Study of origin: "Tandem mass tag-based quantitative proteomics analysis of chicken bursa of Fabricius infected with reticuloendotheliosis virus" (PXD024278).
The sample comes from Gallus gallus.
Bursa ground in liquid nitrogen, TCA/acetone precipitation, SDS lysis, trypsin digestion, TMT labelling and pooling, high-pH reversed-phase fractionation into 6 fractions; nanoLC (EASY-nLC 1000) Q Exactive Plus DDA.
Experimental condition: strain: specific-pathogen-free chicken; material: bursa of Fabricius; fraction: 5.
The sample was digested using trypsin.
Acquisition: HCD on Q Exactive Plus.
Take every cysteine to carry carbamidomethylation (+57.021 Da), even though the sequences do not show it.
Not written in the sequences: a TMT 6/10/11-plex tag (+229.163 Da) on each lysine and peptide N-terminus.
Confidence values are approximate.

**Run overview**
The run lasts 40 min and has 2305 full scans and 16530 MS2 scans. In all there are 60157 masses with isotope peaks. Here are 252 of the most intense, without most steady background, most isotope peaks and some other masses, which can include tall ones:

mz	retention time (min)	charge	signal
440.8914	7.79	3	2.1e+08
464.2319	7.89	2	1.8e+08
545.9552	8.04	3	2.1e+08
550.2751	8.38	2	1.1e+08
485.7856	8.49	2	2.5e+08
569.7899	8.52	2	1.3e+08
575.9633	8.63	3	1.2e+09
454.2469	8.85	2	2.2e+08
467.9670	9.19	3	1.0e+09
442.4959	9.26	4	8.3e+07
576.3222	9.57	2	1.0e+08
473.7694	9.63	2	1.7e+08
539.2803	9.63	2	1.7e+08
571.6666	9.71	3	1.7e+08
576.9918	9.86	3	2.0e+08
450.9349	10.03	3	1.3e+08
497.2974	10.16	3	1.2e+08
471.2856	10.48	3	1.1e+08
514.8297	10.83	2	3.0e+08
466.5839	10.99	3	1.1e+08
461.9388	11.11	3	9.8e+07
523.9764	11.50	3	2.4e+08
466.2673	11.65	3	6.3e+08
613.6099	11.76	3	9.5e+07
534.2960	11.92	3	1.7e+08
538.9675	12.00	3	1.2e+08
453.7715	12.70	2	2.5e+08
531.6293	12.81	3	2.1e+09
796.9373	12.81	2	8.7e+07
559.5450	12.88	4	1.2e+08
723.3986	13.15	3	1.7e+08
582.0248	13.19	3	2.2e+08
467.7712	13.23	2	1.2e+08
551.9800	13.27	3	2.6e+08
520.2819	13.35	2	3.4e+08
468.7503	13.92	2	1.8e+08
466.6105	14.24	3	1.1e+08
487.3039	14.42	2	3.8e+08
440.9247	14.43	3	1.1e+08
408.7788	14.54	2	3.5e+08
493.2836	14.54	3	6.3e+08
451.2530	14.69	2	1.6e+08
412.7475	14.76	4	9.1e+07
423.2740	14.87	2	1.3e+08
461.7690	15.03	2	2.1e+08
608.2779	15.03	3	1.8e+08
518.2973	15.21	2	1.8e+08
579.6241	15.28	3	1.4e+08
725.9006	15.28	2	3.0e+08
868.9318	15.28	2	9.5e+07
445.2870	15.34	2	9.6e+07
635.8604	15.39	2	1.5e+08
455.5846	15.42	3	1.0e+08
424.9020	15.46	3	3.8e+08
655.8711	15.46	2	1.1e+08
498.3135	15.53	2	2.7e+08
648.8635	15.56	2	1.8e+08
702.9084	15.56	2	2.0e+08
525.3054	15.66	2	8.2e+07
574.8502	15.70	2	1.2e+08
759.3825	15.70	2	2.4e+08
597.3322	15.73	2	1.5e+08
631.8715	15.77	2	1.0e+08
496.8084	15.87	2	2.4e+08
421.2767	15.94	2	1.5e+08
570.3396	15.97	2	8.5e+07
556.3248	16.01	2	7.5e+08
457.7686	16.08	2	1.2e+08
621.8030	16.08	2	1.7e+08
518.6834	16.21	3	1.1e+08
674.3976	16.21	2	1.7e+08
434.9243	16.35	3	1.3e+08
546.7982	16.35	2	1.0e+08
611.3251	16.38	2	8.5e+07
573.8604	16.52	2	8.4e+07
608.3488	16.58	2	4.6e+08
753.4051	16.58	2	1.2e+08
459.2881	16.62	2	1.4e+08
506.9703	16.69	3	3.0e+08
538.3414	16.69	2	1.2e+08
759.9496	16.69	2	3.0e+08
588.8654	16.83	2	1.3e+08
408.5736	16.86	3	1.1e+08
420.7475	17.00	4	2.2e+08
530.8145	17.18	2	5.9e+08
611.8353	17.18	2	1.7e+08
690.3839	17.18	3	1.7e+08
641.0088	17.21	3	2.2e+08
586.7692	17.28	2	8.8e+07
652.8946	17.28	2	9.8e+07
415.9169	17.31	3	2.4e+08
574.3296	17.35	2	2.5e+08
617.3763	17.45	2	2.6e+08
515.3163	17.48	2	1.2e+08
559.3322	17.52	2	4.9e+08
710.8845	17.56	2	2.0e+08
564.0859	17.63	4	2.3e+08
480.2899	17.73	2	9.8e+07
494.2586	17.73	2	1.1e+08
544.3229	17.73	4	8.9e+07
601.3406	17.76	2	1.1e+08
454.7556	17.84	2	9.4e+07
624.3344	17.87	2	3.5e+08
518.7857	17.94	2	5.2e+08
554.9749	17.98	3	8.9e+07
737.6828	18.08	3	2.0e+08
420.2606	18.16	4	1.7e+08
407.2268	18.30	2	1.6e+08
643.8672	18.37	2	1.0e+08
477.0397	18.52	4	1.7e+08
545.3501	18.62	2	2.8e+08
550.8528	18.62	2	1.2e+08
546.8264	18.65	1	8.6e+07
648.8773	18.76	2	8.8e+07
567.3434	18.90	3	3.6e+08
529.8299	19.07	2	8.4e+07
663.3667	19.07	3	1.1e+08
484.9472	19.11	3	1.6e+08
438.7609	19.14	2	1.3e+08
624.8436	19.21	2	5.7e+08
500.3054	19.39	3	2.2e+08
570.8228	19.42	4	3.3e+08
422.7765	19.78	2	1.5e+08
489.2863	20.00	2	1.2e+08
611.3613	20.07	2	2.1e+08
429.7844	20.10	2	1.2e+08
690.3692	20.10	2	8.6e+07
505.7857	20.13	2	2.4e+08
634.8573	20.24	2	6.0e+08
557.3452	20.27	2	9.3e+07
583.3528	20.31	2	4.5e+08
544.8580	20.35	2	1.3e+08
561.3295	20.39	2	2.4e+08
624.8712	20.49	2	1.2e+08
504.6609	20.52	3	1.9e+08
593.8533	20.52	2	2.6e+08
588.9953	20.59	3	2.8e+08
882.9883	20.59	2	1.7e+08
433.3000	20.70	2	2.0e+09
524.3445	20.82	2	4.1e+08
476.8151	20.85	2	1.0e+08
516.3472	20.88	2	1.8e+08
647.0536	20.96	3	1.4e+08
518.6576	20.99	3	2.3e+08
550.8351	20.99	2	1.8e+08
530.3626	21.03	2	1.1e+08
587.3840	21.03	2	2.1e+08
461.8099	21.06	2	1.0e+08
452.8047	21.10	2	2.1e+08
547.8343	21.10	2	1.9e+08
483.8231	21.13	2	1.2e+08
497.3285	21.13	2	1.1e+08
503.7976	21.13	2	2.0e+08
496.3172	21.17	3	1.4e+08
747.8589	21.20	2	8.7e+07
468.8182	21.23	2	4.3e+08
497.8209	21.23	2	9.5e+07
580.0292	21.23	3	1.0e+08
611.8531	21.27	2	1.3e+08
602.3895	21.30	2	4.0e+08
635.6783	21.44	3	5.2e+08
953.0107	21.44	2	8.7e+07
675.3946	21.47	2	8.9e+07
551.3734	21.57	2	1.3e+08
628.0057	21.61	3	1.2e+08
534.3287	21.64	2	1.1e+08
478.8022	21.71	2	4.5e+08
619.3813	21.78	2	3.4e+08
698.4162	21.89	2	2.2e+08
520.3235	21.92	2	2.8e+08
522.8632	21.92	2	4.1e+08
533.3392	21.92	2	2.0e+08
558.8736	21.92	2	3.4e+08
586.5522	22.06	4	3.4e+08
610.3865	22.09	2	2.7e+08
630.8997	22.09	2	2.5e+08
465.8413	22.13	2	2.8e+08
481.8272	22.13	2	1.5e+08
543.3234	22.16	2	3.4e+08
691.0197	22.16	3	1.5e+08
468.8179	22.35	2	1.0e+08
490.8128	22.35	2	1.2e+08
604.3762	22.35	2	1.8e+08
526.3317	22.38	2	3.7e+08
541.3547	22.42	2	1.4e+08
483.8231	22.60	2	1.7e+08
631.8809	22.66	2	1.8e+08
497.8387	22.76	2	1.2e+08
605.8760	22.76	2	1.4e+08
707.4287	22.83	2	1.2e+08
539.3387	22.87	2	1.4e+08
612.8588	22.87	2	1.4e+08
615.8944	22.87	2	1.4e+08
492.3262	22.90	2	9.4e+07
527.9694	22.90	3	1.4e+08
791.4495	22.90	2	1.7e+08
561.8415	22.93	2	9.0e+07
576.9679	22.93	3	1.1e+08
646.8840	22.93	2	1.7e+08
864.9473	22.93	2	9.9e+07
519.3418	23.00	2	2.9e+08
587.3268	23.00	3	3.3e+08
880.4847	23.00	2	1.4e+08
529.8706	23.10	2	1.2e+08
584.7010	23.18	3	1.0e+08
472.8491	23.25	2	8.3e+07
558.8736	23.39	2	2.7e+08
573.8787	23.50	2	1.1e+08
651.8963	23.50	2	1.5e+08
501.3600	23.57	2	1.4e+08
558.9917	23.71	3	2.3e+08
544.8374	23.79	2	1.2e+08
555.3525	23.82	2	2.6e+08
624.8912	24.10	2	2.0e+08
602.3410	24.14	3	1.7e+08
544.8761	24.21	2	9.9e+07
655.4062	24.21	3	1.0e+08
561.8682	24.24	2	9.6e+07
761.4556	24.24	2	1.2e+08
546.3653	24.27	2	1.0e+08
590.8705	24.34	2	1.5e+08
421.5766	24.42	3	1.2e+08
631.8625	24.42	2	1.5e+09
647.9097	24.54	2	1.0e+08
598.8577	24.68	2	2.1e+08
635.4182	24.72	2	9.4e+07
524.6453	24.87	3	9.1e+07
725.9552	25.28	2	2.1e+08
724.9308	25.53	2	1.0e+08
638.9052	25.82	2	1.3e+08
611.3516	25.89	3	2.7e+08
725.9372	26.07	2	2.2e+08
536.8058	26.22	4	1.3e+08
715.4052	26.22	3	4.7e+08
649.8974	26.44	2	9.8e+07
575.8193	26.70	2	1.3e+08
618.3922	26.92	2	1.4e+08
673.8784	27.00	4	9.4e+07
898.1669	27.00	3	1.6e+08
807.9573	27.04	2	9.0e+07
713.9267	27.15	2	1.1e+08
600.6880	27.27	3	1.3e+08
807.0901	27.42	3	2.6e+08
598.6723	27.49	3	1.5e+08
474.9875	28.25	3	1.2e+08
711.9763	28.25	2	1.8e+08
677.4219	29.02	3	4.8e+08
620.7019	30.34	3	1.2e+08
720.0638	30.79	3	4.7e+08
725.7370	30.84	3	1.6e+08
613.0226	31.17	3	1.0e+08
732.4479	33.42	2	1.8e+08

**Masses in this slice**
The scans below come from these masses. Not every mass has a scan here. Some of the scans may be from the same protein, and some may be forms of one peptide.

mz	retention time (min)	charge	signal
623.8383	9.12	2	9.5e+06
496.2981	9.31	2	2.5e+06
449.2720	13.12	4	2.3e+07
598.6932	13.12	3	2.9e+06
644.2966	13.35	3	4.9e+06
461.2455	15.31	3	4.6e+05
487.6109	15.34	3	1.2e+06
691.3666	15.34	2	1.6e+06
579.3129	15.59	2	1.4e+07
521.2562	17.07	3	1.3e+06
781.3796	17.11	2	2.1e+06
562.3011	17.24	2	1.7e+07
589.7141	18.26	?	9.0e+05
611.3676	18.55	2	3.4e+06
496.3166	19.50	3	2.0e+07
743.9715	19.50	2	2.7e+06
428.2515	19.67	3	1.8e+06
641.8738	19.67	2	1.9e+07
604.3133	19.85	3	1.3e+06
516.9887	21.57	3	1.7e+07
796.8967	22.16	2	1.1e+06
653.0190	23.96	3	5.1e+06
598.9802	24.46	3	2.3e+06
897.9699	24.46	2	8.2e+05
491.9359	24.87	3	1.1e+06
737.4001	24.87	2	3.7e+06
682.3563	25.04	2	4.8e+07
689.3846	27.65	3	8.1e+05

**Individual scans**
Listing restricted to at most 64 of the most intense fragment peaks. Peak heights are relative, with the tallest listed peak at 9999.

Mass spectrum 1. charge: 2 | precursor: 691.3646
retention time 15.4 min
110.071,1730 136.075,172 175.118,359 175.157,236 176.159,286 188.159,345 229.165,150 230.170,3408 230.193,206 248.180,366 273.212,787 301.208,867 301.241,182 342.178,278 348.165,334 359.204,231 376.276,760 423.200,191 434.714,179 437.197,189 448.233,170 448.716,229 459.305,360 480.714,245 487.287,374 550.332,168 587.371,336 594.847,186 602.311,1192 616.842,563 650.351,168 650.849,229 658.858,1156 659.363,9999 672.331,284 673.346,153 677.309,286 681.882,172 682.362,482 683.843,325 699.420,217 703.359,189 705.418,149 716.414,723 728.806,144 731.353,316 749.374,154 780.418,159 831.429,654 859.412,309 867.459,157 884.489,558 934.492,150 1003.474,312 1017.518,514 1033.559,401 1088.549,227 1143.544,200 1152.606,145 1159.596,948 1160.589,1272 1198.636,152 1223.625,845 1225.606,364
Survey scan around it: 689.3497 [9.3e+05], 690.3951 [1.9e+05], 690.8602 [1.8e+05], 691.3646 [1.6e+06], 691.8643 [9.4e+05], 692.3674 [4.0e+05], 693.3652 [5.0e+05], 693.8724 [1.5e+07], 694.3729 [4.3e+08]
Top hit: AWDEQM(ox)K
Reliability: strong, 85%
Not ruled out: something unlisted (very weak, 15%)
Protein: YLP motif-containing protein 1 (YLPM1, A0A8V0XWJ5)
Identified fragments: 376.28 -> y1+ +K, 780.42 -> y4+ +EQM(ox), 301.21 -> b1+ +A, 487.29 -> b2+ +W, 602.31 -> b3+ +D, 731.35 -> b4+ +E, 859.41 -> b5+ +Q, 587.37 -> y3-CH4SO+, 716.41 -> y4-CH4SO+, 1017.52 -> y6-CH4SO+, 273.21 -> a1+, 703.36 -> a4+, 659.36 -> prec-CH4SO++, 682.36 -> prec-H2O++, 230.17 -> intact tag

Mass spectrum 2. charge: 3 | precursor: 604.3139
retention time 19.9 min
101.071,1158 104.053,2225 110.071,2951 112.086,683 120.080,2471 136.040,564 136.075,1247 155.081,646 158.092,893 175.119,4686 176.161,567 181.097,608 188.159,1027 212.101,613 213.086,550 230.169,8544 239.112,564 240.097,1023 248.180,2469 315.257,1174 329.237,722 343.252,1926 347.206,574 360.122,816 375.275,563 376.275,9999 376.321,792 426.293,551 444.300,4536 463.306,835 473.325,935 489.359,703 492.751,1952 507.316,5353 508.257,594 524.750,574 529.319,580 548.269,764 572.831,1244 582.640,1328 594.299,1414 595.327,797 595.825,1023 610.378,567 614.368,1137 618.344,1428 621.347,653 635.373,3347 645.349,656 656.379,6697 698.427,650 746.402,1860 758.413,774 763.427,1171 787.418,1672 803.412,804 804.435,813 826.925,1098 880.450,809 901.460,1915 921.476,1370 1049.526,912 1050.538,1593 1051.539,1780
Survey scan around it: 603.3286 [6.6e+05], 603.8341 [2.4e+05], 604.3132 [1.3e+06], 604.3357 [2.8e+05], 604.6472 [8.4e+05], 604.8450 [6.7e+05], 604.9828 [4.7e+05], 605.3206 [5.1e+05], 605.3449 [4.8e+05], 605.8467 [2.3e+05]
Top hit: ITPDMNM(ox)QQMK
Reliability: very strong, 98%
Protein: E3 SUMO-protein ligase RanBP2 (LOC776067, A0A8V0YU42)
Identified fragments: 376.28 -> y1+ +K, 507.32 -> y2+ +M, 635.37 -> y3+ +Q, 763.43 -> y4+ +Q, 343.25 -> b1+ +I, 444.30 -> b2+ +T, 656.38 -> b4+ +PD, 787.42 -> b5+ +M, 901.46 -> b6+ +N, 618.34 -> y3-NH3+, 746.40 -> y4-NH3+, 426.29 -> b2-H2O+, 315.26 -> a1+, 213.09 -> internal PD, 101.07 -> imm Q, 104.05 -> imm M, 230.17 -> intact tag

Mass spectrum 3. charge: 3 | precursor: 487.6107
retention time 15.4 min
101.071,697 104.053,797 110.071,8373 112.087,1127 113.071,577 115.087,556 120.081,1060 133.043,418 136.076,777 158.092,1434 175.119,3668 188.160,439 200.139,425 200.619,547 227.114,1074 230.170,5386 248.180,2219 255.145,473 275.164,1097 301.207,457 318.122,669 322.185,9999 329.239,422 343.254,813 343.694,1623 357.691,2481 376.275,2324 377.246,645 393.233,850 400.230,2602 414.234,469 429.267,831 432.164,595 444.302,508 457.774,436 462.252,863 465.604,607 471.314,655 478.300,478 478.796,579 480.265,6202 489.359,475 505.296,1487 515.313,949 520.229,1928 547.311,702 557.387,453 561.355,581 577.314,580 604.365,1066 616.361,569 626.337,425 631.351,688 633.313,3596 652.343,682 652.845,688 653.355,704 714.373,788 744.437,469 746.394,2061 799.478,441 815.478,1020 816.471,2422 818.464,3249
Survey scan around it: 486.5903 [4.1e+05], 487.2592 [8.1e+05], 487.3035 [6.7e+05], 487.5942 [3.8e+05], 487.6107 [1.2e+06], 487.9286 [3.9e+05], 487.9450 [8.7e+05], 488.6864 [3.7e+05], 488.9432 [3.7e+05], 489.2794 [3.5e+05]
Top hit: FQVVDSRPAGR
Reliability: very strong, 99%
Protein: Thiosulfate sulfurtransferase (TST, P25324)
Identified fragments: 175.12 -> y1+ +R, 400.23 -> y4+ +PAG, 200.62 -> y4++, 322.19 -> y6++ +SR, 505.30 -> b2+ +FQ, 604.37 -> b3+ +V, 818.46 -> b5+ +VD, 158.09 -> y1-NH3+, 626.34 -> y6-NH3+, 101.07 -> imm Q, 112.09 -> imm R-NH3, 120.08 -> imm F, 230.17 -> intact tag
Likely interfering peptide: YSPHLLANCR, 3+, precursor 487.26. Ions: 480.27 -> b2+, 520.23 -> y4+, 577.31 -> b3+, 633.31 -> y5+, 714.37 -> b4+, 746.39 -> y6+

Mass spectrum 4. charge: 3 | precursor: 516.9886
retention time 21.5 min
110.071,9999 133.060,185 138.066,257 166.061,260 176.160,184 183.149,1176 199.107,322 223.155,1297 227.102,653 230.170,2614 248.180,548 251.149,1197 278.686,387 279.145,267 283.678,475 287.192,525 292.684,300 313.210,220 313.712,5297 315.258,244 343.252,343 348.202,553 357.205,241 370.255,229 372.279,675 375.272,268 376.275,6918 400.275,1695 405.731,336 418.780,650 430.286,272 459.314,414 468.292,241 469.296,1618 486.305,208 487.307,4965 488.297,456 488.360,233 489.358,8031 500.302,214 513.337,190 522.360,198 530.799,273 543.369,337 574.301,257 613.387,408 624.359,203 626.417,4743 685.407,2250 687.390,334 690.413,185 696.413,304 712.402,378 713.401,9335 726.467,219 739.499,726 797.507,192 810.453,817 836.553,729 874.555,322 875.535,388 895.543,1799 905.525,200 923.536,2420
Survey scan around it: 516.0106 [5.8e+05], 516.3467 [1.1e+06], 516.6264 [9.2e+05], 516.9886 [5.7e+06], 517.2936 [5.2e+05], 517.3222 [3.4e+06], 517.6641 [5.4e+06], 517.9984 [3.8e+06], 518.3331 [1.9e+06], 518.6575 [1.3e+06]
Top hit: GISPEPIHLK
Reliability: very strong, 99%
Protein: Dynamin-1-like protein (DNM1L, A0A3Q2UHM4)
Identified fragments: 376.28 -> y1+ +K, 489.36 -> y2+ +L, 626.42 -> y3+ +H, 313.71 -> y3++, 739.50 -> y4+ +I, 370.26 -> y4++, 836.55 -> y5+ +P, 418.78 -> y5++, 287.19 -> b1+ +G, 400.28 -> b2+ +I, 487.31 -> b3+ +S, 713.40 -> b5+ +PE, 810.45 -> b6+ +P, 923.54 -> b7+ +I, 530.80 -> b8++ +H, 469.30 -> b3-H2O+, 905.53 -> b7-H2O+, 372.28 -> a2+, 459.31 -> a3+, 685.41 -> a5+, 895.54 -> a7+, 199.11 -> internal PE-CO, 223.16 -> internal IH-CO, 227.10 -> internal PE, 251.15 -> internal IH, 348.20 -> internal PIH, 574.30 -> internal PEPIH, 110.07 -> imm H, 230.17 -> intact tag

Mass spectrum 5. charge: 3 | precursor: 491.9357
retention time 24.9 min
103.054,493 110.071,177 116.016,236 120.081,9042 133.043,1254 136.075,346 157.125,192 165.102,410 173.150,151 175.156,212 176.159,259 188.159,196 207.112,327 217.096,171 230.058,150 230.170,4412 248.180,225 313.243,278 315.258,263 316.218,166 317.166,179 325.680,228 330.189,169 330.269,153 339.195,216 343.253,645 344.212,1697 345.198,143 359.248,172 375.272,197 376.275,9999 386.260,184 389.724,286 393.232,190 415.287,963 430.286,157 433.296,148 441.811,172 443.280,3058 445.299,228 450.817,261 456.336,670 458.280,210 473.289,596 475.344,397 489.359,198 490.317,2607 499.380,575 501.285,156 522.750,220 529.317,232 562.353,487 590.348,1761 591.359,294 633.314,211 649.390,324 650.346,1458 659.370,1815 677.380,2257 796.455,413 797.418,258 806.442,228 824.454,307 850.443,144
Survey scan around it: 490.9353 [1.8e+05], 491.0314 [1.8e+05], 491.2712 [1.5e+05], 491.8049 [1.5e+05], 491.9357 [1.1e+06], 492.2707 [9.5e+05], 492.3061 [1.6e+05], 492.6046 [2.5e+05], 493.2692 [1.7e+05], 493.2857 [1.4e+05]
Top hit: NVFSFCNK
Reliability: very strong, 99%
Protein: E3 SUMO-protein ligase RanBP2 (LOC776067, A0A8V0YU42)
Identified fragments: 376.28 -> y1+ +K, 490.32 -> y2+ +N, 650.35 -> y3+ +C, 325.68 -> y3++, 797.42 -> y4+ +F, 344.21 -> b1+ +N, 443.28 -> b2+ +V, 590.35 -> b3+ +F, 677.38 -> b4+ +S, 824.45 -> b5+ +F, 359.25 -> y1-NH3+, 473.29 -> y2-NH3+, 317.17 -> y3-NH3++, 659.37 -> b4-H2O+, 806.44 -> b5-H2O+, 316.22 -> a1+, 415.29 -> a2+, 562.35 -> a3+, 796.46 -> a5+, 120.08 -> imm F, 133.04 -> imm C(cam), 230.17 -> intact tag

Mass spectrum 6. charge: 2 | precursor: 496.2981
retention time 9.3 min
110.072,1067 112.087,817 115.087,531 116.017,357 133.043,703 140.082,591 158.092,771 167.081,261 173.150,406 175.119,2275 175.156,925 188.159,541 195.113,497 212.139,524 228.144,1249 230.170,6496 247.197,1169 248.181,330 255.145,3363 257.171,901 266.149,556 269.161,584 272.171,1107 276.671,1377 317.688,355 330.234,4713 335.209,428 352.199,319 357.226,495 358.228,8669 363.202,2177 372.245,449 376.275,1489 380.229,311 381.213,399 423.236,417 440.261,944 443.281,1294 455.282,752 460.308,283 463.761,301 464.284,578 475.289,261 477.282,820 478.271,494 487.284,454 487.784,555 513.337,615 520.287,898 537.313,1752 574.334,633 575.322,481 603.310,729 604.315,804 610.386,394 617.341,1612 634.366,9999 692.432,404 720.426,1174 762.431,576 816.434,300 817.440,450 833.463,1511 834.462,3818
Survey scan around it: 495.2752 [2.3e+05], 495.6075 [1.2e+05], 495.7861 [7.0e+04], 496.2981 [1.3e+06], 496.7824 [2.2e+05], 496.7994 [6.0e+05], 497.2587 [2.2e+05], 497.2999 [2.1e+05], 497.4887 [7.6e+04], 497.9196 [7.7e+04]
Top hit: QPPPAPR
Reliability: strong, 95%
Protein: YLP motif-containing protein 1 (YLPM1, A0A8V0XWJ5)
Identified fragments: 175.12 -> y1+ +R, 272.17 -> y2+ +P, 440.26 -> y4+ +PA, 537.31 -> y5+ +P, 269.16 -> y5++, 634.37 -> y6+ +P, 317.69 -> y6++, 358.23 -> b1+ +Q, 455.28 -> b2+ +P, 720.43 -> b5+ +PPA, 158.09 -> y1-NH3+, 255.15 -> y2-NH3+, 423.24 -> y4-NH3+, 520.29 -> y5-NH3+, 617.34 -> y6-NH3+, 330.23 -> a1+, 692.43 -> a5+, 487.78 -> prec-NH3++, 195.11 -> internal PP, 266.15 -> internal PPA, 363.20 -> internal PPPA, 112.09 -> imm R-NH3, 230.17 -> intact tag

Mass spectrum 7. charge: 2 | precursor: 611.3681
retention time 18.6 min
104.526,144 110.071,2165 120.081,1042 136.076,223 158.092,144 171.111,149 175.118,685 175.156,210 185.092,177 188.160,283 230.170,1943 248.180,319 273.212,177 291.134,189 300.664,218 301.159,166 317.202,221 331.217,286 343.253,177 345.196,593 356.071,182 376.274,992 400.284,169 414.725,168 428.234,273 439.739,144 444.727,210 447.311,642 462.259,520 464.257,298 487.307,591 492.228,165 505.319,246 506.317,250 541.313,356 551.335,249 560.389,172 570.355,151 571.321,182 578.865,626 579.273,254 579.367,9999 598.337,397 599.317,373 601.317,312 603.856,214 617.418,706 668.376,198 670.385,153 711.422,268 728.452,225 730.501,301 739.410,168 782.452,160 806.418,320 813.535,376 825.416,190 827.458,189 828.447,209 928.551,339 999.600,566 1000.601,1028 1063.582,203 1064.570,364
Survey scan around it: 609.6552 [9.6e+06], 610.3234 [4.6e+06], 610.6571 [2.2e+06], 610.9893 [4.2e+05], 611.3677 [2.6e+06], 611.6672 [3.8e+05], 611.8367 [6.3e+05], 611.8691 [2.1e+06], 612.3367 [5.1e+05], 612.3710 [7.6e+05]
Top hit: DM(ox)IGIAK
Reliability: strong, 90%
Protein: ATP-dependent RNA helicase DDX42 (DDX42, Q5F485)
Identified fragments: 376.27 -> y1+ +K, 447.31 -> y2+ +A, 617.42 -> y4+ +GI, 730.50 -> y5+ +I, 345.20 -> b1+ +D, 492.23 -> b2+ +M(ox), 813.54 -> y6-CH4SO+, 428.23 -> b2-CH4SO+, 541.31 -> b3-CH4SO+, 598.34 -> b4-CH4SO+, 711.42 -> b5-CH4SO+, 828.45 -> b6-H2O+, 317.20 -> a1+, 579.37 -> prec-CH4SO++, 230.17 -> intact tag

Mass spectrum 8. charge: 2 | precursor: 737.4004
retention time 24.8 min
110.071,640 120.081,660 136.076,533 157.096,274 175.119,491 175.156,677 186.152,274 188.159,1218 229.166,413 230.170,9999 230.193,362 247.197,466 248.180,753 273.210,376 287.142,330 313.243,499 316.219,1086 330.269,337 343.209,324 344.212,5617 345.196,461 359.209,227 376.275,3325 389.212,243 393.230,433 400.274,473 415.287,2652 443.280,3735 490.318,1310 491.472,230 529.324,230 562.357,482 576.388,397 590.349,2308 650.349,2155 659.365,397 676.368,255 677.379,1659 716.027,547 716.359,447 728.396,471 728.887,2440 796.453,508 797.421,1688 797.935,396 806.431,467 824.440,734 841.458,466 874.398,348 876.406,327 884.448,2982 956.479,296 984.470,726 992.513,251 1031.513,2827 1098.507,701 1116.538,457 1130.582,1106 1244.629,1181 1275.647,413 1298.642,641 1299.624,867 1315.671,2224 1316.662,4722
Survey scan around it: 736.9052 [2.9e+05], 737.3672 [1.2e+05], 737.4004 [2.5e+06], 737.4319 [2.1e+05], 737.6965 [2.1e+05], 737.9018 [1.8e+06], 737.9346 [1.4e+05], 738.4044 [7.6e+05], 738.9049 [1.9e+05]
Same neutral mass as scan 5, at another charge and at about the same time. Recurring here: scan 5's b2+, b3+, b4+, b5+, y1+, y2+, y3+ and y4+.
Top hit: NVFSFCNK
Reliability: very strong, 99%
Protein: E3 SUMO-protein ligase RanBP2 (LOC776067, A0A8V0YU42)
Identified fragments: 376.28 -> y1+ +K, 490.32 -> y2+ +N, 650.35 -> y3+ +C, 797.42 -> y4+ +F, 884.45 -> y5+ +S, 1031.51 -> y6+ +F, 1130.58 -> y7+ +V, 344.21 -> b1+ +N, 443.28 -> b2+ +V, 590.35 -> b3+ +F, 677.38 -> b4+ +S, 824.44 -> b5+ +F, 984.47 -> b6+ +C, 659.37 -> b4-H2O+, 806.43 -> b5-H2O+, 316.22 -> a1+, 415.29 -> a2+, 562.36 -> a3+, 796.45 -> a5+, 956.48 -> a6+, 728.40 -> prec-H2O++, 728.89 -> prec-NH3++, 120.08 -> imm F, 230.17 -> intact tag

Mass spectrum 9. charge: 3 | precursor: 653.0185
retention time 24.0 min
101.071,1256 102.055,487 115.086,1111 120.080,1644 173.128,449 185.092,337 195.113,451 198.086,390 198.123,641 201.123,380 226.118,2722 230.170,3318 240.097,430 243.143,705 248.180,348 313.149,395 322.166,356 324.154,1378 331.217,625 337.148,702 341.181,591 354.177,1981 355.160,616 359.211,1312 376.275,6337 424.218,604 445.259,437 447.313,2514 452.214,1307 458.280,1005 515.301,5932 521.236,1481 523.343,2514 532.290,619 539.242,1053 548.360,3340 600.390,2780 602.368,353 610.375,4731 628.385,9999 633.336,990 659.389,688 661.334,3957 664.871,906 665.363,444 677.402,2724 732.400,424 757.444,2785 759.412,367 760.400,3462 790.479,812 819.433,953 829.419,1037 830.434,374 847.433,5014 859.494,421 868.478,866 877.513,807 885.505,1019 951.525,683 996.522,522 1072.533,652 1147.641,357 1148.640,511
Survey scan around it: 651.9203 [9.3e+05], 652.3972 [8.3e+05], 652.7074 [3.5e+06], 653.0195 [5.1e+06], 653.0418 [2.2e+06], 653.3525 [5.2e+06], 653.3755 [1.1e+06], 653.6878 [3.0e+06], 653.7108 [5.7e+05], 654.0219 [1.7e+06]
Top hit: TNSEVSPQQFSFK
Reliability: very strong, 99%
Protein: E3 SUMO-protein ligase RanBP2 (LOC776067, A0A8V0YU42)
Identified fragments: 376.28 -> y1+ +K, 523.34 -> y2+ +F, 610.38 -> y3+ +S, 757.44 -> y4+ +F, 885.51 -> y5+ +Q, 331.22 -> b1+ +T, 445.26 -> b2+ +N, 532.29 -> b3+ +S, 661.33 -> b4+ +E, 760.40 -> b5+ +V, 847.43 -> b6+ +S, 868.48 -> y5-NH3+, 829.42 -> b6-H2O+, 633.34 -> a4+, 819.43 -> a6+, 313.15 -> internal SPQ, 354.18 -> internal PQQ, 101.07 -> imm Q, 102.06 -> imm E, 120.08 -> imm F, 230.17 -> intact tag

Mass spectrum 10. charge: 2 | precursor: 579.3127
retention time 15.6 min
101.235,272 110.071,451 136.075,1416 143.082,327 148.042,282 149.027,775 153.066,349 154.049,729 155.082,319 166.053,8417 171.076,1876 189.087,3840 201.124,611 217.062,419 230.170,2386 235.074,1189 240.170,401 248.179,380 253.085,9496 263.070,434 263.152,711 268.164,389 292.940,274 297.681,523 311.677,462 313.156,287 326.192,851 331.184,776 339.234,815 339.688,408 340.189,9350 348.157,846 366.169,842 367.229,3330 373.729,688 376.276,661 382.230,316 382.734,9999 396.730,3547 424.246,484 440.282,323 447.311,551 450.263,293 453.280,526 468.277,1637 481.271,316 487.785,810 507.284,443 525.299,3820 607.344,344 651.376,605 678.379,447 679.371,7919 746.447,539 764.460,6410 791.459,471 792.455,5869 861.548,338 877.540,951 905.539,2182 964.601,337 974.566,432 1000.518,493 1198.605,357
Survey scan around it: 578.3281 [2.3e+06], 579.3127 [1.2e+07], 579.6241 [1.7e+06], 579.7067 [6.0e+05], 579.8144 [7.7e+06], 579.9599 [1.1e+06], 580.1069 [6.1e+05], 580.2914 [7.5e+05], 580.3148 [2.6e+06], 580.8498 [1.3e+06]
Top hit: HTGPGILSM(ox)
Reliability: moderate, 75%
Not ruled out: HTGPGLLSM(ox) (very weak, 20%)
Protein: E3 SUMO-protein ligase RanBP2 (LOC776067, A0A8V0YU42)
Identified fragments (best match): 166.05 -> y1+ +M(ox), 253.09 -> y2+ +S, 366.17 -> y3+ +L, 367.23 -> b1+ +H, 468.28 -> b2+ +T, 525.30 -> b3+ +G, 311.68 -> b4++ +P, 679.37 -> b5+ +G, 340.19 -> b5++, 792.46 -> b6+ +I, 396.73 -> b6++, 905.54 -> b7+ +L, 148.04 -> y1-H2O+, 189.09 -> y2-CH4SO+, 235.07 -> y2-H2O+, 348.16 -> y3-H2O+, 450.26 -> b2-H2O+, 507.28 -> b3-H2O+, 331.18 -> b5-H2O++, 974.57 -> b8-H2O+, 487.79 -> b8-H2O++, 339.23 -> a1+, 440.28 -> a2+, 651.38 -> a5+, 764.46 -> a6+, 877.54 -> a7+, 155.08 -> internal GP, 201.12 -> internal LS, 268.16 -> internal PGI, 110.07 -> imm H, 230.17 -> intact tag

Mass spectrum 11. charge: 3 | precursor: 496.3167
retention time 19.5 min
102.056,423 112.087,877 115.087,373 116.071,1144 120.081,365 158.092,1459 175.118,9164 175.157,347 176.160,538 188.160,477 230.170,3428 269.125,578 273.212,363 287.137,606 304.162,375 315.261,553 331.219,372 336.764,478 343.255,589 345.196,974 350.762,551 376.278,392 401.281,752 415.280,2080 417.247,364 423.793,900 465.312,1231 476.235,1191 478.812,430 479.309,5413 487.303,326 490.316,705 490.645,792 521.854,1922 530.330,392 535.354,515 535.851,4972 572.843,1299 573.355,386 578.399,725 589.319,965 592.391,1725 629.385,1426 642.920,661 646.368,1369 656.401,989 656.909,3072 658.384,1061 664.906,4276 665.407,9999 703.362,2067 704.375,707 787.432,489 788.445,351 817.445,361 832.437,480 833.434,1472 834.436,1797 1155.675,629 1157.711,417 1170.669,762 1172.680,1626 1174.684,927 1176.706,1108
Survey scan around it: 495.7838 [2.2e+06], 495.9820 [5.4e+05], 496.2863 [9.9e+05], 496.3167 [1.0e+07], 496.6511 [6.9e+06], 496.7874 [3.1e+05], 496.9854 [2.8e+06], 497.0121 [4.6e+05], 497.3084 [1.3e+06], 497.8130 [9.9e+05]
Top hit: LKEQLLER
Reliability: very strong, 99%
Protein: E3 SUMO-protein ligase RanBP2 (LOC776067, A0A8V0YU42)
Identified fragments: 175.12 -> y1+ +R, 304.16 -> y2+ +E, 417.25 -> y3+ +L, 530.33 -> y4+ +L, 658.38 -> y5+ +Q, 787.43 -> y6+ +E, 572.84 -> y7++ +K, 343.26 -> b1+ +L, 350.76 -> b2++ +K, 415.28 -> b3++ +E, 479.31 -> b4++ +Q, 535.85 -> b5++ +L, 592.39 -> b6++ +L, 656.91 -> b7++ +E, 158.09 -> y1-NH3+, 287.14 -> y2-NH3+, 315.26 -> a1+, 490.32 -> prec-H2O+++, 490.65 -> prec-NH3+++, 487.30 -> internal KE, 102.06 -> imm E, 112.09 -> imm R-NH3, 230.17 -> intact tag

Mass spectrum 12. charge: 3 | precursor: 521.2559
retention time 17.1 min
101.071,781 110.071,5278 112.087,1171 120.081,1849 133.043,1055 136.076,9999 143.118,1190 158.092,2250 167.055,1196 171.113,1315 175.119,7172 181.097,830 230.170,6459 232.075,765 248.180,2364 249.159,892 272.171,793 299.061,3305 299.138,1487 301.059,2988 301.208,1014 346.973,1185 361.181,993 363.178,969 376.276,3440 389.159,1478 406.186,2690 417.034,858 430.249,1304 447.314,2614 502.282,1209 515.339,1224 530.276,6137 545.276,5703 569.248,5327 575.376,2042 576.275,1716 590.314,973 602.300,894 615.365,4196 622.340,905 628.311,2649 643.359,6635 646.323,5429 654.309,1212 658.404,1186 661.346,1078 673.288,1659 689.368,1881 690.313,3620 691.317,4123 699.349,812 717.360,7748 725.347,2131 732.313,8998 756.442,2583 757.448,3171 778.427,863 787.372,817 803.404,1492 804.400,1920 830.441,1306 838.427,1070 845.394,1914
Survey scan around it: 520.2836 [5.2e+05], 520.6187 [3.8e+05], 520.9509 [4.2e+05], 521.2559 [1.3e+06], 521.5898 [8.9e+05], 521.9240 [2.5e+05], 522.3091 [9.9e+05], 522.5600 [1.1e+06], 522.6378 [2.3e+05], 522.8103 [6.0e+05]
Top hit: AEDTAIYYCAR
Reliability: very strong, 99%
Identified fragments: 175.12 -> y1+ +R, 406.19 -> y3+ +CA, 569.25 -> y4+ +Y, 732.31 -> y5+ +Y, 845.39 -> y6+ +I, 301.21 -> b1+ +A, 430.25 -> b2+ +E, 545.28 -> b3+ +D, 646.32 -> b4+ +T, 717.36 -> b5+ +A, 830.44 -> b6+ +I, 158.09 -> y1-NH3+, 389.16 -> y3-NH3+, 628.31 -> b4-H2O+, 699.35 -> b5-H2O+, 689.37 -> a5+, 232.08 -> internal CA, 112.09 -> imm R-NH3, 133.04 -> imm C(cam), 136.08 -> imm Y, 230.17 -> intact tag
Likely interfering peptide: GEGGILINSQGER, 3+, precursor 520.28. Ions: 361.18 -> y3+, 530.28 -> b4+, 576.28 -> y5+, 643.36 -> b5+, 690.31 -> y6+, 756.44 -> b6+, 803.40 -> y7+

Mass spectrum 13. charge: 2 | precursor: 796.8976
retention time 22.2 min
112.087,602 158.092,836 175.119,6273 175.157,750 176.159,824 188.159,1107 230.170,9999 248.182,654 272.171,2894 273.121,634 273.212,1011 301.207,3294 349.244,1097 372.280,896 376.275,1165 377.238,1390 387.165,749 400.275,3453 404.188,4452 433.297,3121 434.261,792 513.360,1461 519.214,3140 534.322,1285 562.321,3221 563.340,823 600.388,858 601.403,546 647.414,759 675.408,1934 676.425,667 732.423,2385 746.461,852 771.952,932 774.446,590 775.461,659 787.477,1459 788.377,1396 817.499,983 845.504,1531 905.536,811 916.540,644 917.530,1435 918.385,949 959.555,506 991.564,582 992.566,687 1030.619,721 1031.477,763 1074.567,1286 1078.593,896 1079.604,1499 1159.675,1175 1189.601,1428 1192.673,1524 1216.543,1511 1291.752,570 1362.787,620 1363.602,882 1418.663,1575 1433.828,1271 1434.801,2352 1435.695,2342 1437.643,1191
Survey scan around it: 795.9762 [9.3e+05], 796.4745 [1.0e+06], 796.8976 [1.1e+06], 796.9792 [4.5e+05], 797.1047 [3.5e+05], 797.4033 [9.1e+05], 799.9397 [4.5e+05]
Top hit: FGQLGLNDDNDR
Reliability: very strong, 99%
Protein: HECT-type E3 ubiquitin transferase (HERC4, A0A8V0ZSA3)
Identified fragments: 175.12 -> y1+ +R, 404.19 -> y3+ +ND, 519.21 -> y4+ +D, 918.39 -> y8+, 1031.48 -> y9+ +L, 1216.54 -> y11+ +GQ, 377.24 -> b1+ +F, 434.26 -> b2+ +G, 562.32 -> b3+ +Q, 675.41 -> b4+ +L, 732.42 -> b5+ +G, 845.50 -> b6+ +L, 959.56 -> b7+ +N, 1074.57 -> b8+ +D, 1189.60 -> b9+ +D, 1418.66 -> b11+ +ND, 158.09 -> y1-NH3+, 273.12 -> y2-NH3+, 387.17 -> y3-NH3+, 349.24 -> a1+, 534.32 -> a3+, 788.38 -> prec-NH3++, 112.09 -> imm R-NH3, 230.17 -> intact tag

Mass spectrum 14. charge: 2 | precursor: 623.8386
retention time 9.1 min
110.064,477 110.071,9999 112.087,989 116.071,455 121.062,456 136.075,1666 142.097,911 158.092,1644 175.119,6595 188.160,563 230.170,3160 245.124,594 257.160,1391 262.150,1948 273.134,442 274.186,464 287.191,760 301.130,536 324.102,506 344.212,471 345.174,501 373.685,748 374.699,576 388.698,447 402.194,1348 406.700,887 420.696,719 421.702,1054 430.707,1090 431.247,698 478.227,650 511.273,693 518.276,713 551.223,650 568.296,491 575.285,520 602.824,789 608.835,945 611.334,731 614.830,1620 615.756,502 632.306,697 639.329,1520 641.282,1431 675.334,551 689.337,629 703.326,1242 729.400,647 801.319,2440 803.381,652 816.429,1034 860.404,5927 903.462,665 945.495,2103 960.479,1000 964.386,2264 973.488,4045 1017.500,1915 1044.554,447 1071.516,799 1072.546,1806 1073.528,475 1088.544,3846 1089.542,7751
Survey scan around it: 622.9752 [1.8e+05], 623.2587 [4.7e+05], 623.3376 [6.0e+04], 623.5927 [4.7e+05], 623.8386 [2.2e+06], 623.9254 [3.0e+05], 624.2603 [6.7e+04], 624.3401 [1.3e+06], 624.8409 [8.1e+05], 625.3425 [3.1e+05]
Top hit: GGSSGGGGGGIVR
Reliability: very strong, 99%
Protein: ATP-dependent RNA helicase DDX42 (DDX42, Q5F485)
Identified fragments: 175.12 -> y1+ +R, 274.19 -> y2+ +V, 729.40 -> y9+, 816.43 -> y10+ +S, 903.46 -> y11+ +S, 960.48 -> y12+ +G, 287.19 -> b1+ +G, 344.21 -> b2+ +G, 431.25 -> b3+ +S, 518.28 -> b4+ +S, 689.34 -> b7+ +GGG, 803.38 -> b9+ +GG, 860.40 -> b10+ +G, 973.49 -> b11+ +I, 1072.55 -> b12+ +V, 158.09 -> y1-NH3+, 257.16 -> y2-NH3+, 945.50 -> a11+, 1044.55 -> a12+, 614.83 -> prec-H2O++, 112.09 -> imm R-NH3, 230.17 -> intact tag

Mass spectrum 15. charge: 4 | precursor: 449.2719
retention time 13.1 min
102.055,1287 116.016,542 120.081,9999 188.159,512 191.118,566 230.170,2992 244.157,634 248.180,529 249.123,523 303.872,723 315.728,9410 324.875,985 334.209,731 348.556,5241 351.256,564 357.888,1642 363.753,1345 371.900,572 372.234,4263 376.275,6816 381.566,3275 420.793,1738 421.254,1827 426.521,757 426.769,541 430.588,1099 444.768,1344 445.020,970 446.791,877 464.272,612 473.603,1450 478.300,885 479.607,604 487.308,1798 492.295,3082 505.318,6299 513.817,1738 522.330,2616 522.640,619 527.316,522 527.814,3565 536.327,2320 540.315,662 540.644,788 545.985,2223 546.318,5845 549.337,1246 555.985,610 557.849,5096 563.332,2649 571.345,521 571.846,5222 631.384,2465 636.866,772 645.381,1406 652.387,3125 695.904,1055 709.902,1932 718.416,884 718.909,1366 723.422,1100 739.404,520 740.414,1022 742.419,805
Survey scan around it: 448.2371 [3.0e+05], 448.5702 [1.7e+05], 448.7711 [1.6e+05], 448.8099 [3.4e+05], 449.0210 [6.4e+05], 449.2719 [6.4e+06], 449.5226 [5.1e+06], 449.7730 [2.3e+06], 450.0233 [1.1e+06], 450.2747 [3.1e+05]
Top hit: KRPCAAFEK
Reliability: very strong, 99%
Protein: Cytochrome b-c1 complex subunit 1, mitochondrial (UQCRC1, A0A8V1A3B4)
Identified fragments: 376.28 -> y1+ +K, 505.32 -> y2+ +E, 652.39 -> y3+ +F, 723.42 -> y4+ +A, 420.79 -> b3++ +KRP, 334.21 -> b4+++ +C, 536.33 -> b5++ +A, 357.89 -> b5+++, 571.85 -> b6++ +A, 381.57 -> b6+++, 645.38 -> b7++ +F, 430.59 -> b7+++, 709.90 -> b8++ +E, 473.60 -> b8+++, 487.31 -> y2-H2O+, 244.16 -> y2-H2O++, 363.75 -> b2-NH3++, 492.30 -> b4-NH3++, 527.81 -> b5-NH3++, 563.33 -> b6-NH3++, 636.87 -> b7-NH3++, 444.77 -> prec-H2O++++, 102.06 -> imm E, 120.08 -> imm F, 230.17 -> intact tag, 445.02 -> prec-H2O++++ 13C

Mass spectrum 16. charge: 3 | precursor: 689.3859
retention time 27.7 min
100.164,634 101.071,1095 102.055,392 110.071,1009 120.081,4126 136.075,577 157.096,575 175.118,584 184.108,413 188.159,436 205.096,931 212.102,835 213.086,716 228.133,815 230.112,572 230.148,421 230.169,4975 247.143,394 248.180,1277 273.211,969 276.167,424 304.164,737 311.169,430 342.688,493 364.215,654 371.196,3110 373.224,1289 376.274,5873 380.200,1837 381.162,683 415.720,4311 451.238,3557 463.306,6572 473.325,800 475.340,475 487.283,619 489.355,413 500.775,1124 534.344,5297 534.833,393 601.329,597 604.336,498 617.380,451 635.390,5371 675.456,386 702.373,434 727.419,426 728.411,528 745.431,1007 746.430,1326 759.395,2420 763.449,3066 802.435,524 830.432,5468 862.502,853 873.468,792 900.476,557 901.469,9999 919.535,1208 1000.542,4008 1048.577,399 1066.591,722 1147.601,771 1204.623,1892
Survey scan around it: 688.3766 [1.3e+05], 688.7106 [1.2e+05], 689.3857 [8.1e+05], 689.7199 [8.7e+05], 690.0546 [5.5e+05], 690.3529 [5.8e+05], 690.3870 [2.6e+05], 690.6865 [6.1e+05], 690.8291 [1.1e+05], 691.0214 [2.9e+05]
Top hit: WANTGAAVFGVQTASK
Reliability: very strong, 99%
Protein: E3 SUMO-protein ligase RanBP2 (LOC776067, A0A8V0YU42)
Identified fragments: 376.27 -> y1+ +K, 463.31 -> y2+ +S, 534.34 -> y3+ +A, 635.39 -> y4+ +T, 763.45 -> y5+ +Q, 919.54 -> y7+ +GV, 487.28 -> b2+ +WA, 601.33 -> b3+ +N, 702.37 -> b4+ +T, 759.40 -> b5+ +G, 830.43 -> b6+ +A, 901.47 -> b7+ +A, 1000.54 -> b8+ +V, 1147.60 -> b9+ +F, 1204.62 -> b10+ +G, 617.38 -> y4-H2O+, 745.43 -> y5-H2O+, 746.43 -> y5-NH3+, 373.22 -> y5-H2O++, 802.44 -> a6+, 873.47 -> a7+, 157.10 -> internal GV, 205.10 -> internal FG, 212.10 -> internal QT-H2O, 228.13 -> internal VQ, 230.11 -> internal QT, 247.14 -> internal VF, 304.16 -> internal VFG, 101.07 -> imm Q, 120.08 -> imm F, 230.17 -> intact tag

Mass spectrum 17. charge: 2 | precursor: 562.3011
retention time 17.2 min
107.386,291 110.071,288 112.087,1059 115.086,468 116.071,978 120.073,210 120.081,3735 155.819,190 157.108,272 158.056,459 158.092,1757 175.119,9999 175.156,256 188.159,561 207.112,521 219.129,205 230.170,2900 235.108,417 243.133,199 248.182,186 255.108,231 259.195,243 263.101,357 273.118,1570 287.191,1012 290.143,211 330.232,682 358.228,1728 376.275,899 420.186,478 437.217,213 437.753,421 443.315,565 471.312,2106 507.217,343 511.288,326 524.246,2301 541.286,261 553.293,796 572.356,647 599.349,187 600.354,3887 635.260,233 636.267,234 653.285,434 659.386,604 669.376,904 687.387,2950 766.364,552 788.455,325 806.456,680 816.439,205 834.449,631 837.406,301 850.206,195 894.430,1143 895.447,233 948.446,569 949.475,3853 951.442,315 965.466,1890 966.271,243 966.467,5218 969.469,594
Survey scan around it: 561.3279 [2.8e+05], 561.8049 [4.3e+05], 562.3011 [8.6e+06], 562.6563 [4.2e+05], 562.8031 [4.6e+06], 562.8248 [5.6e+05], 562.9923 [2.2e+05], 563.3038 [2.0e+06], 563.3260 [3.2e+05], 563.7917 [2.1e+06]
Top hit: GALESFDR
Reliability: very strong, 99%
Protein: E3 SUMO-protein ligase RanBP2 (LOC776067, A0A8V0YU42)
Identified fragments: 175.12 -> y1+ +R, 290.14 -> y2+ +D, 437.22 -> y3+ +F, 524.25 -> y4+ +S, 653.29 -> y5+ +E, 766.36 -> y6+ +L, 837.41 -> y7+ +A, 287.19 -> b1+ +G, 358.23 -> b2+ +A, 471.31 -> b3+ +L, 600.35 -> b4+ +E, 687.39 -> b5+ +S, 834.45 -> b6+ +F, 949.48 -> b7+ +D, 157.11 -> y1-H2O+, 158.09 -> y1-NH3+, 273.12 -> y2-NH3+, 420.19 -> y3-NH3+, 507.22 -> y4-NH3+, 636.27 -> y5-NH3+, 669.38 -> b5-H2O+, 816.44 -> b6-H2O+, 259.20 -> a1+, 330.23 -> a2+, 443.32 -> a3+, 572.36 -> a4+, 806.46 -> a6+, 553.29 -> prec-H2O++, 207.11 -> internal SF-CO, 235.11 -> internal SF, 243.13 -> internal LE, 263.10 -> internal FD, 112.09 -> imm R-NH3, 120.08 -> imm F, 230.17 -> intact tag

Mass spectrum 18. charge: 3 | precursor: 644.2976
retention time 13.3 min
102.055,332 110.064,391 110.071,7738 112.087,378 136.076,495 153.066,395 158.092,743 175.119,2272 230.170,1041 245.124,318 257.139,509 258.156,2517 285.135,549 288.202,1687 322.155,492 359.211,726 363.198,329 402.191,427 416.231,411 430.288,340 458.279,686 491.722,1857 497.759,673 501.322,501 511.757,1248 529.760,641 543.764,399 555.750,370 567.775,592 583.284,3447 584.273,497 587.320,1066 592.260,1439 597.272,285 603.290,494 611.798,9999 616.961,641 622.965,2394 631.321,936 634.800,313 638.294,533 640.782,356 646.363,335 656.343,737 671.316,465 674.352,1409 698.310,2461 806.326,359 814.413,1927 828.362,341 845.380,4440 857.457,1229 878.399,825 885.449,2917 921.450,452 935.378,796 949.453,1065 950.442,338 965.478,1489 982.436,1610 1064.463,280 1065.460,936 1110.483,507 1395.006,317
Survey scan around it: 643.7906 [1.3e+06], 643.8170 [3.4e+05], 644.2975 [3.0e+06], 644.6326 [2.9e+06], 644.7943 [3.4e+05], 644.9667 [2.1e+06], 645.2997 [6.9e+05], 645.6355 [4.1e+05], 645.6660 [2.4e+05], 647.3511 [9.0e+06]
Top hit: EVESM(ox)GAHFN(deam)GYTSR
Reliability: very strong, 98%
Protein: Cytochrome b-c1 complex subunit 1, mitochondrial (UQCRC1, A0A8V1A3B4)
Identified fragments: 175.12 -> y1+ +R, 363.20 -> y3+ +TS, 583.28 -> y5+ +GY, 698.31 -> y6+ +N(deam), 845.38 -> y7+ +F, 982.44 -> y8+ +H, 491.72 -> y8++, 1110.48 -> y10+ +GA, 555.75 -> y10++, 359.21 -> b1+ +E, 458.28 -> b2+ +V, 587.32 -> b3+ +E, 674.35 -> b4+ +S, 878.40 -> b6+ +M(ox)G, 949.45 -> b7+ +A, 543.76 -> b8++ +H, 158.09 -> y1-NH3+, 245.12 -> y2-NH3+, 828.36 -> y7-NH3+, 656.34 -> b4-H2O+, 814.41 -> b6-CH4SO+, 885.45 -> b7-CH4SO+, 430.29 -> a2+, 646.36 -> a4+, 921.45 -> a7+, 622.97 -> prec-CH4SO+++, 638.29 -> prec-H2O+++, 257.14 -> internal HF-CO, 285.14 -> internal HF, 102.06 -> imm E, 110.07 -> imm H, 112.09 -> imm R-NH3, 136.08 -> imm Y, 230.17 -> intact tag

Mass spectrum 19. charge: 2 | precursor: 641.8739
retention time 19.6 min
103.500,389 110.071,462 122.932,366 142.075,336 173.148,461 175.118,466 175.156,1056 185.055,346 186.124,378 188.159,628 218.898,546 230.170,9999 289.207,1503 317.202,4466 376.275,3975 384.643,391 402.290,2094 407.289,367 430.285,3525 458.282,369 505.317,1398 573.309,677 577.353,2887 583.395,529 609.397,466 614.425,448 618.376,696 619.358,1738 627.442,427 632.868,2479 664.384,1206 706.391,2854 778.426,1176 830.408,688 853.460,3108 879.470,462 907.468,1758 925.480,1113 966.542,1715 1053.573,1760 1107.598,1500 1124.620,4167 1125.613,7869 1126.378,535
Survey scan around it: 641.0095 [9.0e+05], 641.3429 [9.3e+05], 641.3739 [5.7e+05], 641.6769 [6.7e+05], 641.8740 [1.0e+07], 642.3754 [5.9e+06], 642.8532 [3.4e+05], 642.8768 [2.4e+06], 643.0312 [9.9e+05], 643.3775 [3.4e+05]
Top hit: SIFSNEK
Reliability: very strong, 99%
Protein: E3 SUMO-protein ligase RanBP2 (LOC776067, A0A8V0YU42)
Identified fragments: 376.28 -> y1+ +K, 505.32 -> y2+ +E, 619.36 -> y3+ +N, 706.39 -> y4+ +S, 853.46 -> y5+ +F, 966.54 -> y6+ +I, 317.20 -> b1+ +S, 430.29 -> b2+ +I, 577.35 -> b3+ +F, 664.38 -> b4+ +S, 778.43 -> b5+ +N, 907.47 -> b6+ +E, 289.21 -> a1+, 402.29 -> a2+, 879.47 -> a6+, 632.87 -> prec-H2O++, 230.17 -> intact tag

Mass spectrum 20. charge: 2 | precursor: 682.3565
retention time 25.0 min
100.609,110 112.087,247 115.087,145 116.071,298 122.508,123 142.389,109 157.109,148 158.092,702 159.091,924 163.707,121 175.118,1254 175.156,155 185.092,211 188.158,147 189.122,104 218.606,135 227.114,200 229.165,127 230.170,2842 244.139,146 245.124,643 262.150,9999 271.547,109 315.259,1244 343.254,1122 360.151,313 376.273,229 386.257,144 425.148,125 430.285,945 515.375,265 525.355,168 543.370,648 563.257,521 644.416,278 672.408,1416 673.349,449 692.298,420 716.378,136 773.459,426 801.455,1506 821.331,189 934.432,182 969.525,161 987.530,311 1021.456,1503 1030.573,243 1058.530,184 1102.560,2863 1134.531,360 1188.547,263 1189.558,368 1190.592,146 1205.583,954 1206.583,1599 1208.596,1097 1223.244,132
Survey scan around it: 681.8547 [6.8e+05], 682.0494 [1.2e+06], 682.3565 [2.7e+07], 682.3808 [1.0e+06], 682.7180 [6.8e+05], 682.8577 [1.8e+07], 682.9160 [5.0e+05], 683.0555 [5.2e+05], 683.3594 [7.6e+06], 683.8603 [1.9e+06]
Top hit: ISLEEWDSR
Reliability: very strong, 99%
Protein: Cytochrome b-c1 complex subunit 1, mitochondrial (UQCRC1, A0A8V1A3B4)
Identified fragments: 175.12 -> y1+ +R, 262.15 -> y2+ +S, 563.26 -> y4+ +WD, 692.30 -> y5+ +E, 934.43 -> y7+ +LE, 1021.46 -> y8+ +S, 343.25 -> b1+ +I, 430.29 -> b2+ +S, 543.37 -> b3+ +L, 672.41 -> b4+ +E, 801.46 -> b5+ +E, 987.53 -> b6+ +W, 1102.56 -> b7+ +D, 157.11 -> y1-H2O+, 158.09 -> y1-NH3+, 244.14 -> y2-H2O+, 245.12 -> y2-NH3+, 360.15 -> y3-NH3+, 525.36 -> b3-H2O+, 969.53 -> b6-H2O+, 315.26 -> a1+, 515.38 -> a3+, 644.42 -> a4+, 773.46 -> a5+, 673.35 -> prec-H2O++, 112.09 -> imm R-NH3, 159.09 -> imm W, 230.17 -> intact tag

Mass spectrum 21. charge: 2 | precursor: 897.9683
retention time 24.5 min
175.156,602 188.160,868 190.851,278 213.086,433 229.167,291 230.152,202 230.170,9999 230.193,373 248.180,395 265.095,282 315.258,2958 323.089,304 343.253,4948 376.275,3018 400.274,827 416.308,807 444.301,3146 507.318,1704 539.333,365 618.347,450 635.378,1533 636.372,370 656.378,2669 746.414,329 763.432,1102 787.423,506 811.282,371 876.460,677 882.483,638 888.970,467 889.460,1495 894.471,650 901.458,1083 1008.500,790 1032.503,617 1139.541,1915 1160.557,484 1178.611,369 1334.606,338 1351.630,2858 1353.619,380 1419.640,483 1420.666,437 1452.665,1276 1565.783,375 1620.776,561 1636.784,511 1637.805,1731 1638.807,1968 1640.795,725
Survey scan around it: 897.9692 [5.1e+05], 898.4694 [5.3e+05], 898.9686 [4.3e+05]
Against scan 2, the neutral mass is about 16.00 Da lighter. Shared peaks include that scan's b2+, b4+, b5+, b6+, y1+, y2+, y3+ and y4+.
Top hit: ITPDMNMQQMK
Reliability: very strong, 99%
Protein: E3 SUMO-protein ligase RanBP2 (LOC776067, A0A8V0YU42)
Identified fragments: 376.28 -> y1+ +K, 507.32 -> y2+ +M, 635.38 -> y3+ +Q, 763.43 -> y4+ +Q, 894.47 -> y5+ +M, 1008.50 -> y6+ +N, 1139.54 -> y7+ +M, 1351.63 -> y9+ +PD, 1452.67 -> y10+ +T, 343.25 -> b1+ +I, 444.30 -> b2+ +T, 656.38 -> b4+ +PD, 787.42 -> b5+ +M, 901.46 -> b6+ +N, 1032.50 -> b7+ +M, 1160.56 -> b8+ +Q, 1419.64 -> b10+ +QM, 618.35 -> y3-NH3+, 746.41 -> y4-NH3+, 1334.61 -> y9-NH3+, 315.26 -> a1+, 416.31 -> a2+, 888.97 -> prec-H2O++, 889.46 -> prec-NH3++, 213.09 -> internal PD, 230.17 -> intact tag

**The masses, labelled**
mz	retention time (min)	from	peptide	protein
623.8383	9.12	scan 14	GGSSGGGGGGIVR	DDX42
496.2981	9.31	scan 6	QPPPAPR	YLPM1
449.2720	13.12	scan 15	KRPCAAFEK	UQCRC1
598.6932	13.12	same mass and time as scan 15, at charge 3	KRPCAAFEK	UQCRC1
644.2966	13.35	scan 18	EVESM(ox)GAHFN(deam)GYTSR	UQCRC1
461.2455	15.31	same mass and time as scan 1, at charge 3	AWDEQM(ox)K	YLPM1
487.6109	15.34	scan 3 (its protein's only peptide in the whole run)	FQVVDSRPAGR	TST (rests on one peptide)
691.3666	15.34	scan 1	AWDEQM(ox)K	YLPM1
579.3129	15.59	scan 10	HTGPGILSM(ox) (I or L uncertain)	E3 SUMO-protein ligase RanBP2 (A0A8V0YU42)
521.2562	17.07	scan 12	AEDTAIYYCAR	-
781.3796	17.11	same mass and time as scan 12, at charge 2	AEDTAIYYCAR	-
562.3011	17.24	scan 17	GALESFDR	E3 SUMO-protein ligase RanBP2 (A0A8V0YU42)
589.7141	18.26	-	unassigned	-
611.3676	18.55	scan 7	DM(ox)IGIAK	DDX42
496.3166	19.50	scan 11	LKEQLLER	E3 SUMO-protein ligase RanBP2 (A0A8V0YU42)
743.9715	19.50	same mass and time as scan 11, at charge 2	LKEQLLER	E3 SUMO-protein ligase RanBP2 (A0A8V0YU42)
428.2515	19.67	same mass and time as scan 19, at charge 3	SIFSNEK	E3 SUMO-protein ligase RanBP2 (A0A8V0YU42)
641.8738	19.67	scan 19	SIFSNEK	E3 SUMO-protein ligase RanBP2 (A0A8V0YU42)
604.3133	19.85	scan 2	ITPDMNM(ox)QQMK	E3 SUMO-protein ligase RanBP2 (A0A8V0YU42)
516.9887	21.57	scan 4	GISPEPIHLK	DNM1L
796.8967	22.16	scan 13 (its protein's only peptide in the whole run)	FGQLGLNDDNDR	HERC4 (rests on one peptide)
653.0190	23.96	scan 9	TNSEVSPQQFSFK	E3 SUMO-protein ligase RanBP2 (A0A8V0YU42)
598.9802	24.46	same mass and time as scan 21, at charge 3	ITPDMNMQQMK	E3 SUMO-protein ligase RanBP2 (A0A8V0YU42)
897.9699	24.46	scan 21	ITPDMNMQQMK	E3 SUMO-protein ligase RanBP2 (A0A8V0YU42)
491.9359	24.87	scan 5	NVFSFCNK	E3 SUMO-protein ligase RanBP2 (A0A8V0YU42)
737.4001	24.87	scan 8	NVFSFCNK	E3 SUMO-protein ligase RanBP2 (A0A8V0YU42)
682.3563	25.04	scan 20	ISLEEWDSR	UQCRC1
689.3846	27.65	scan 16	WANTGAAVFGVQTASK	E3 SUMO-protein ligase RanBP2 (A0A8V0YU42)

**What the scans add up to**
- Scans 1 and 6: 2 peptides of YLP motif-containing protein 1 (YLPM1, A0A8V0XWJ5). These scans cover residues 526-532 and 1863-1869 of its 2208 residues.
- Scans 2, 5, 8, 9, 10, 11, 16, 17, 19 and 21: 8 peptides of E3 SUMO-protein ligase RanBP2 (LOC776067, A0A8V0YU42). These scans cover residues 135-142, 258-265, 1091-1098, 1480-1492, 2196-2206, 2334-2340, 2681-2696 and 2956-2964 of its 3028 residues.
- Scans 7 and 14: 2 peptides of ATP-dependent RNA helicase DDX42 (DDX42, Q5F485). These scans cover residues 292-298 and 814-826 of its 944 residues.
- Scans 15, 18 and 20: 3 peptides of Cytochrome b-c1 complex subunit 1, mitochondrial (UQCRC1, A0A8V1A3B4). These scans cover residues 130-153 and 451-459 of its 507 residues.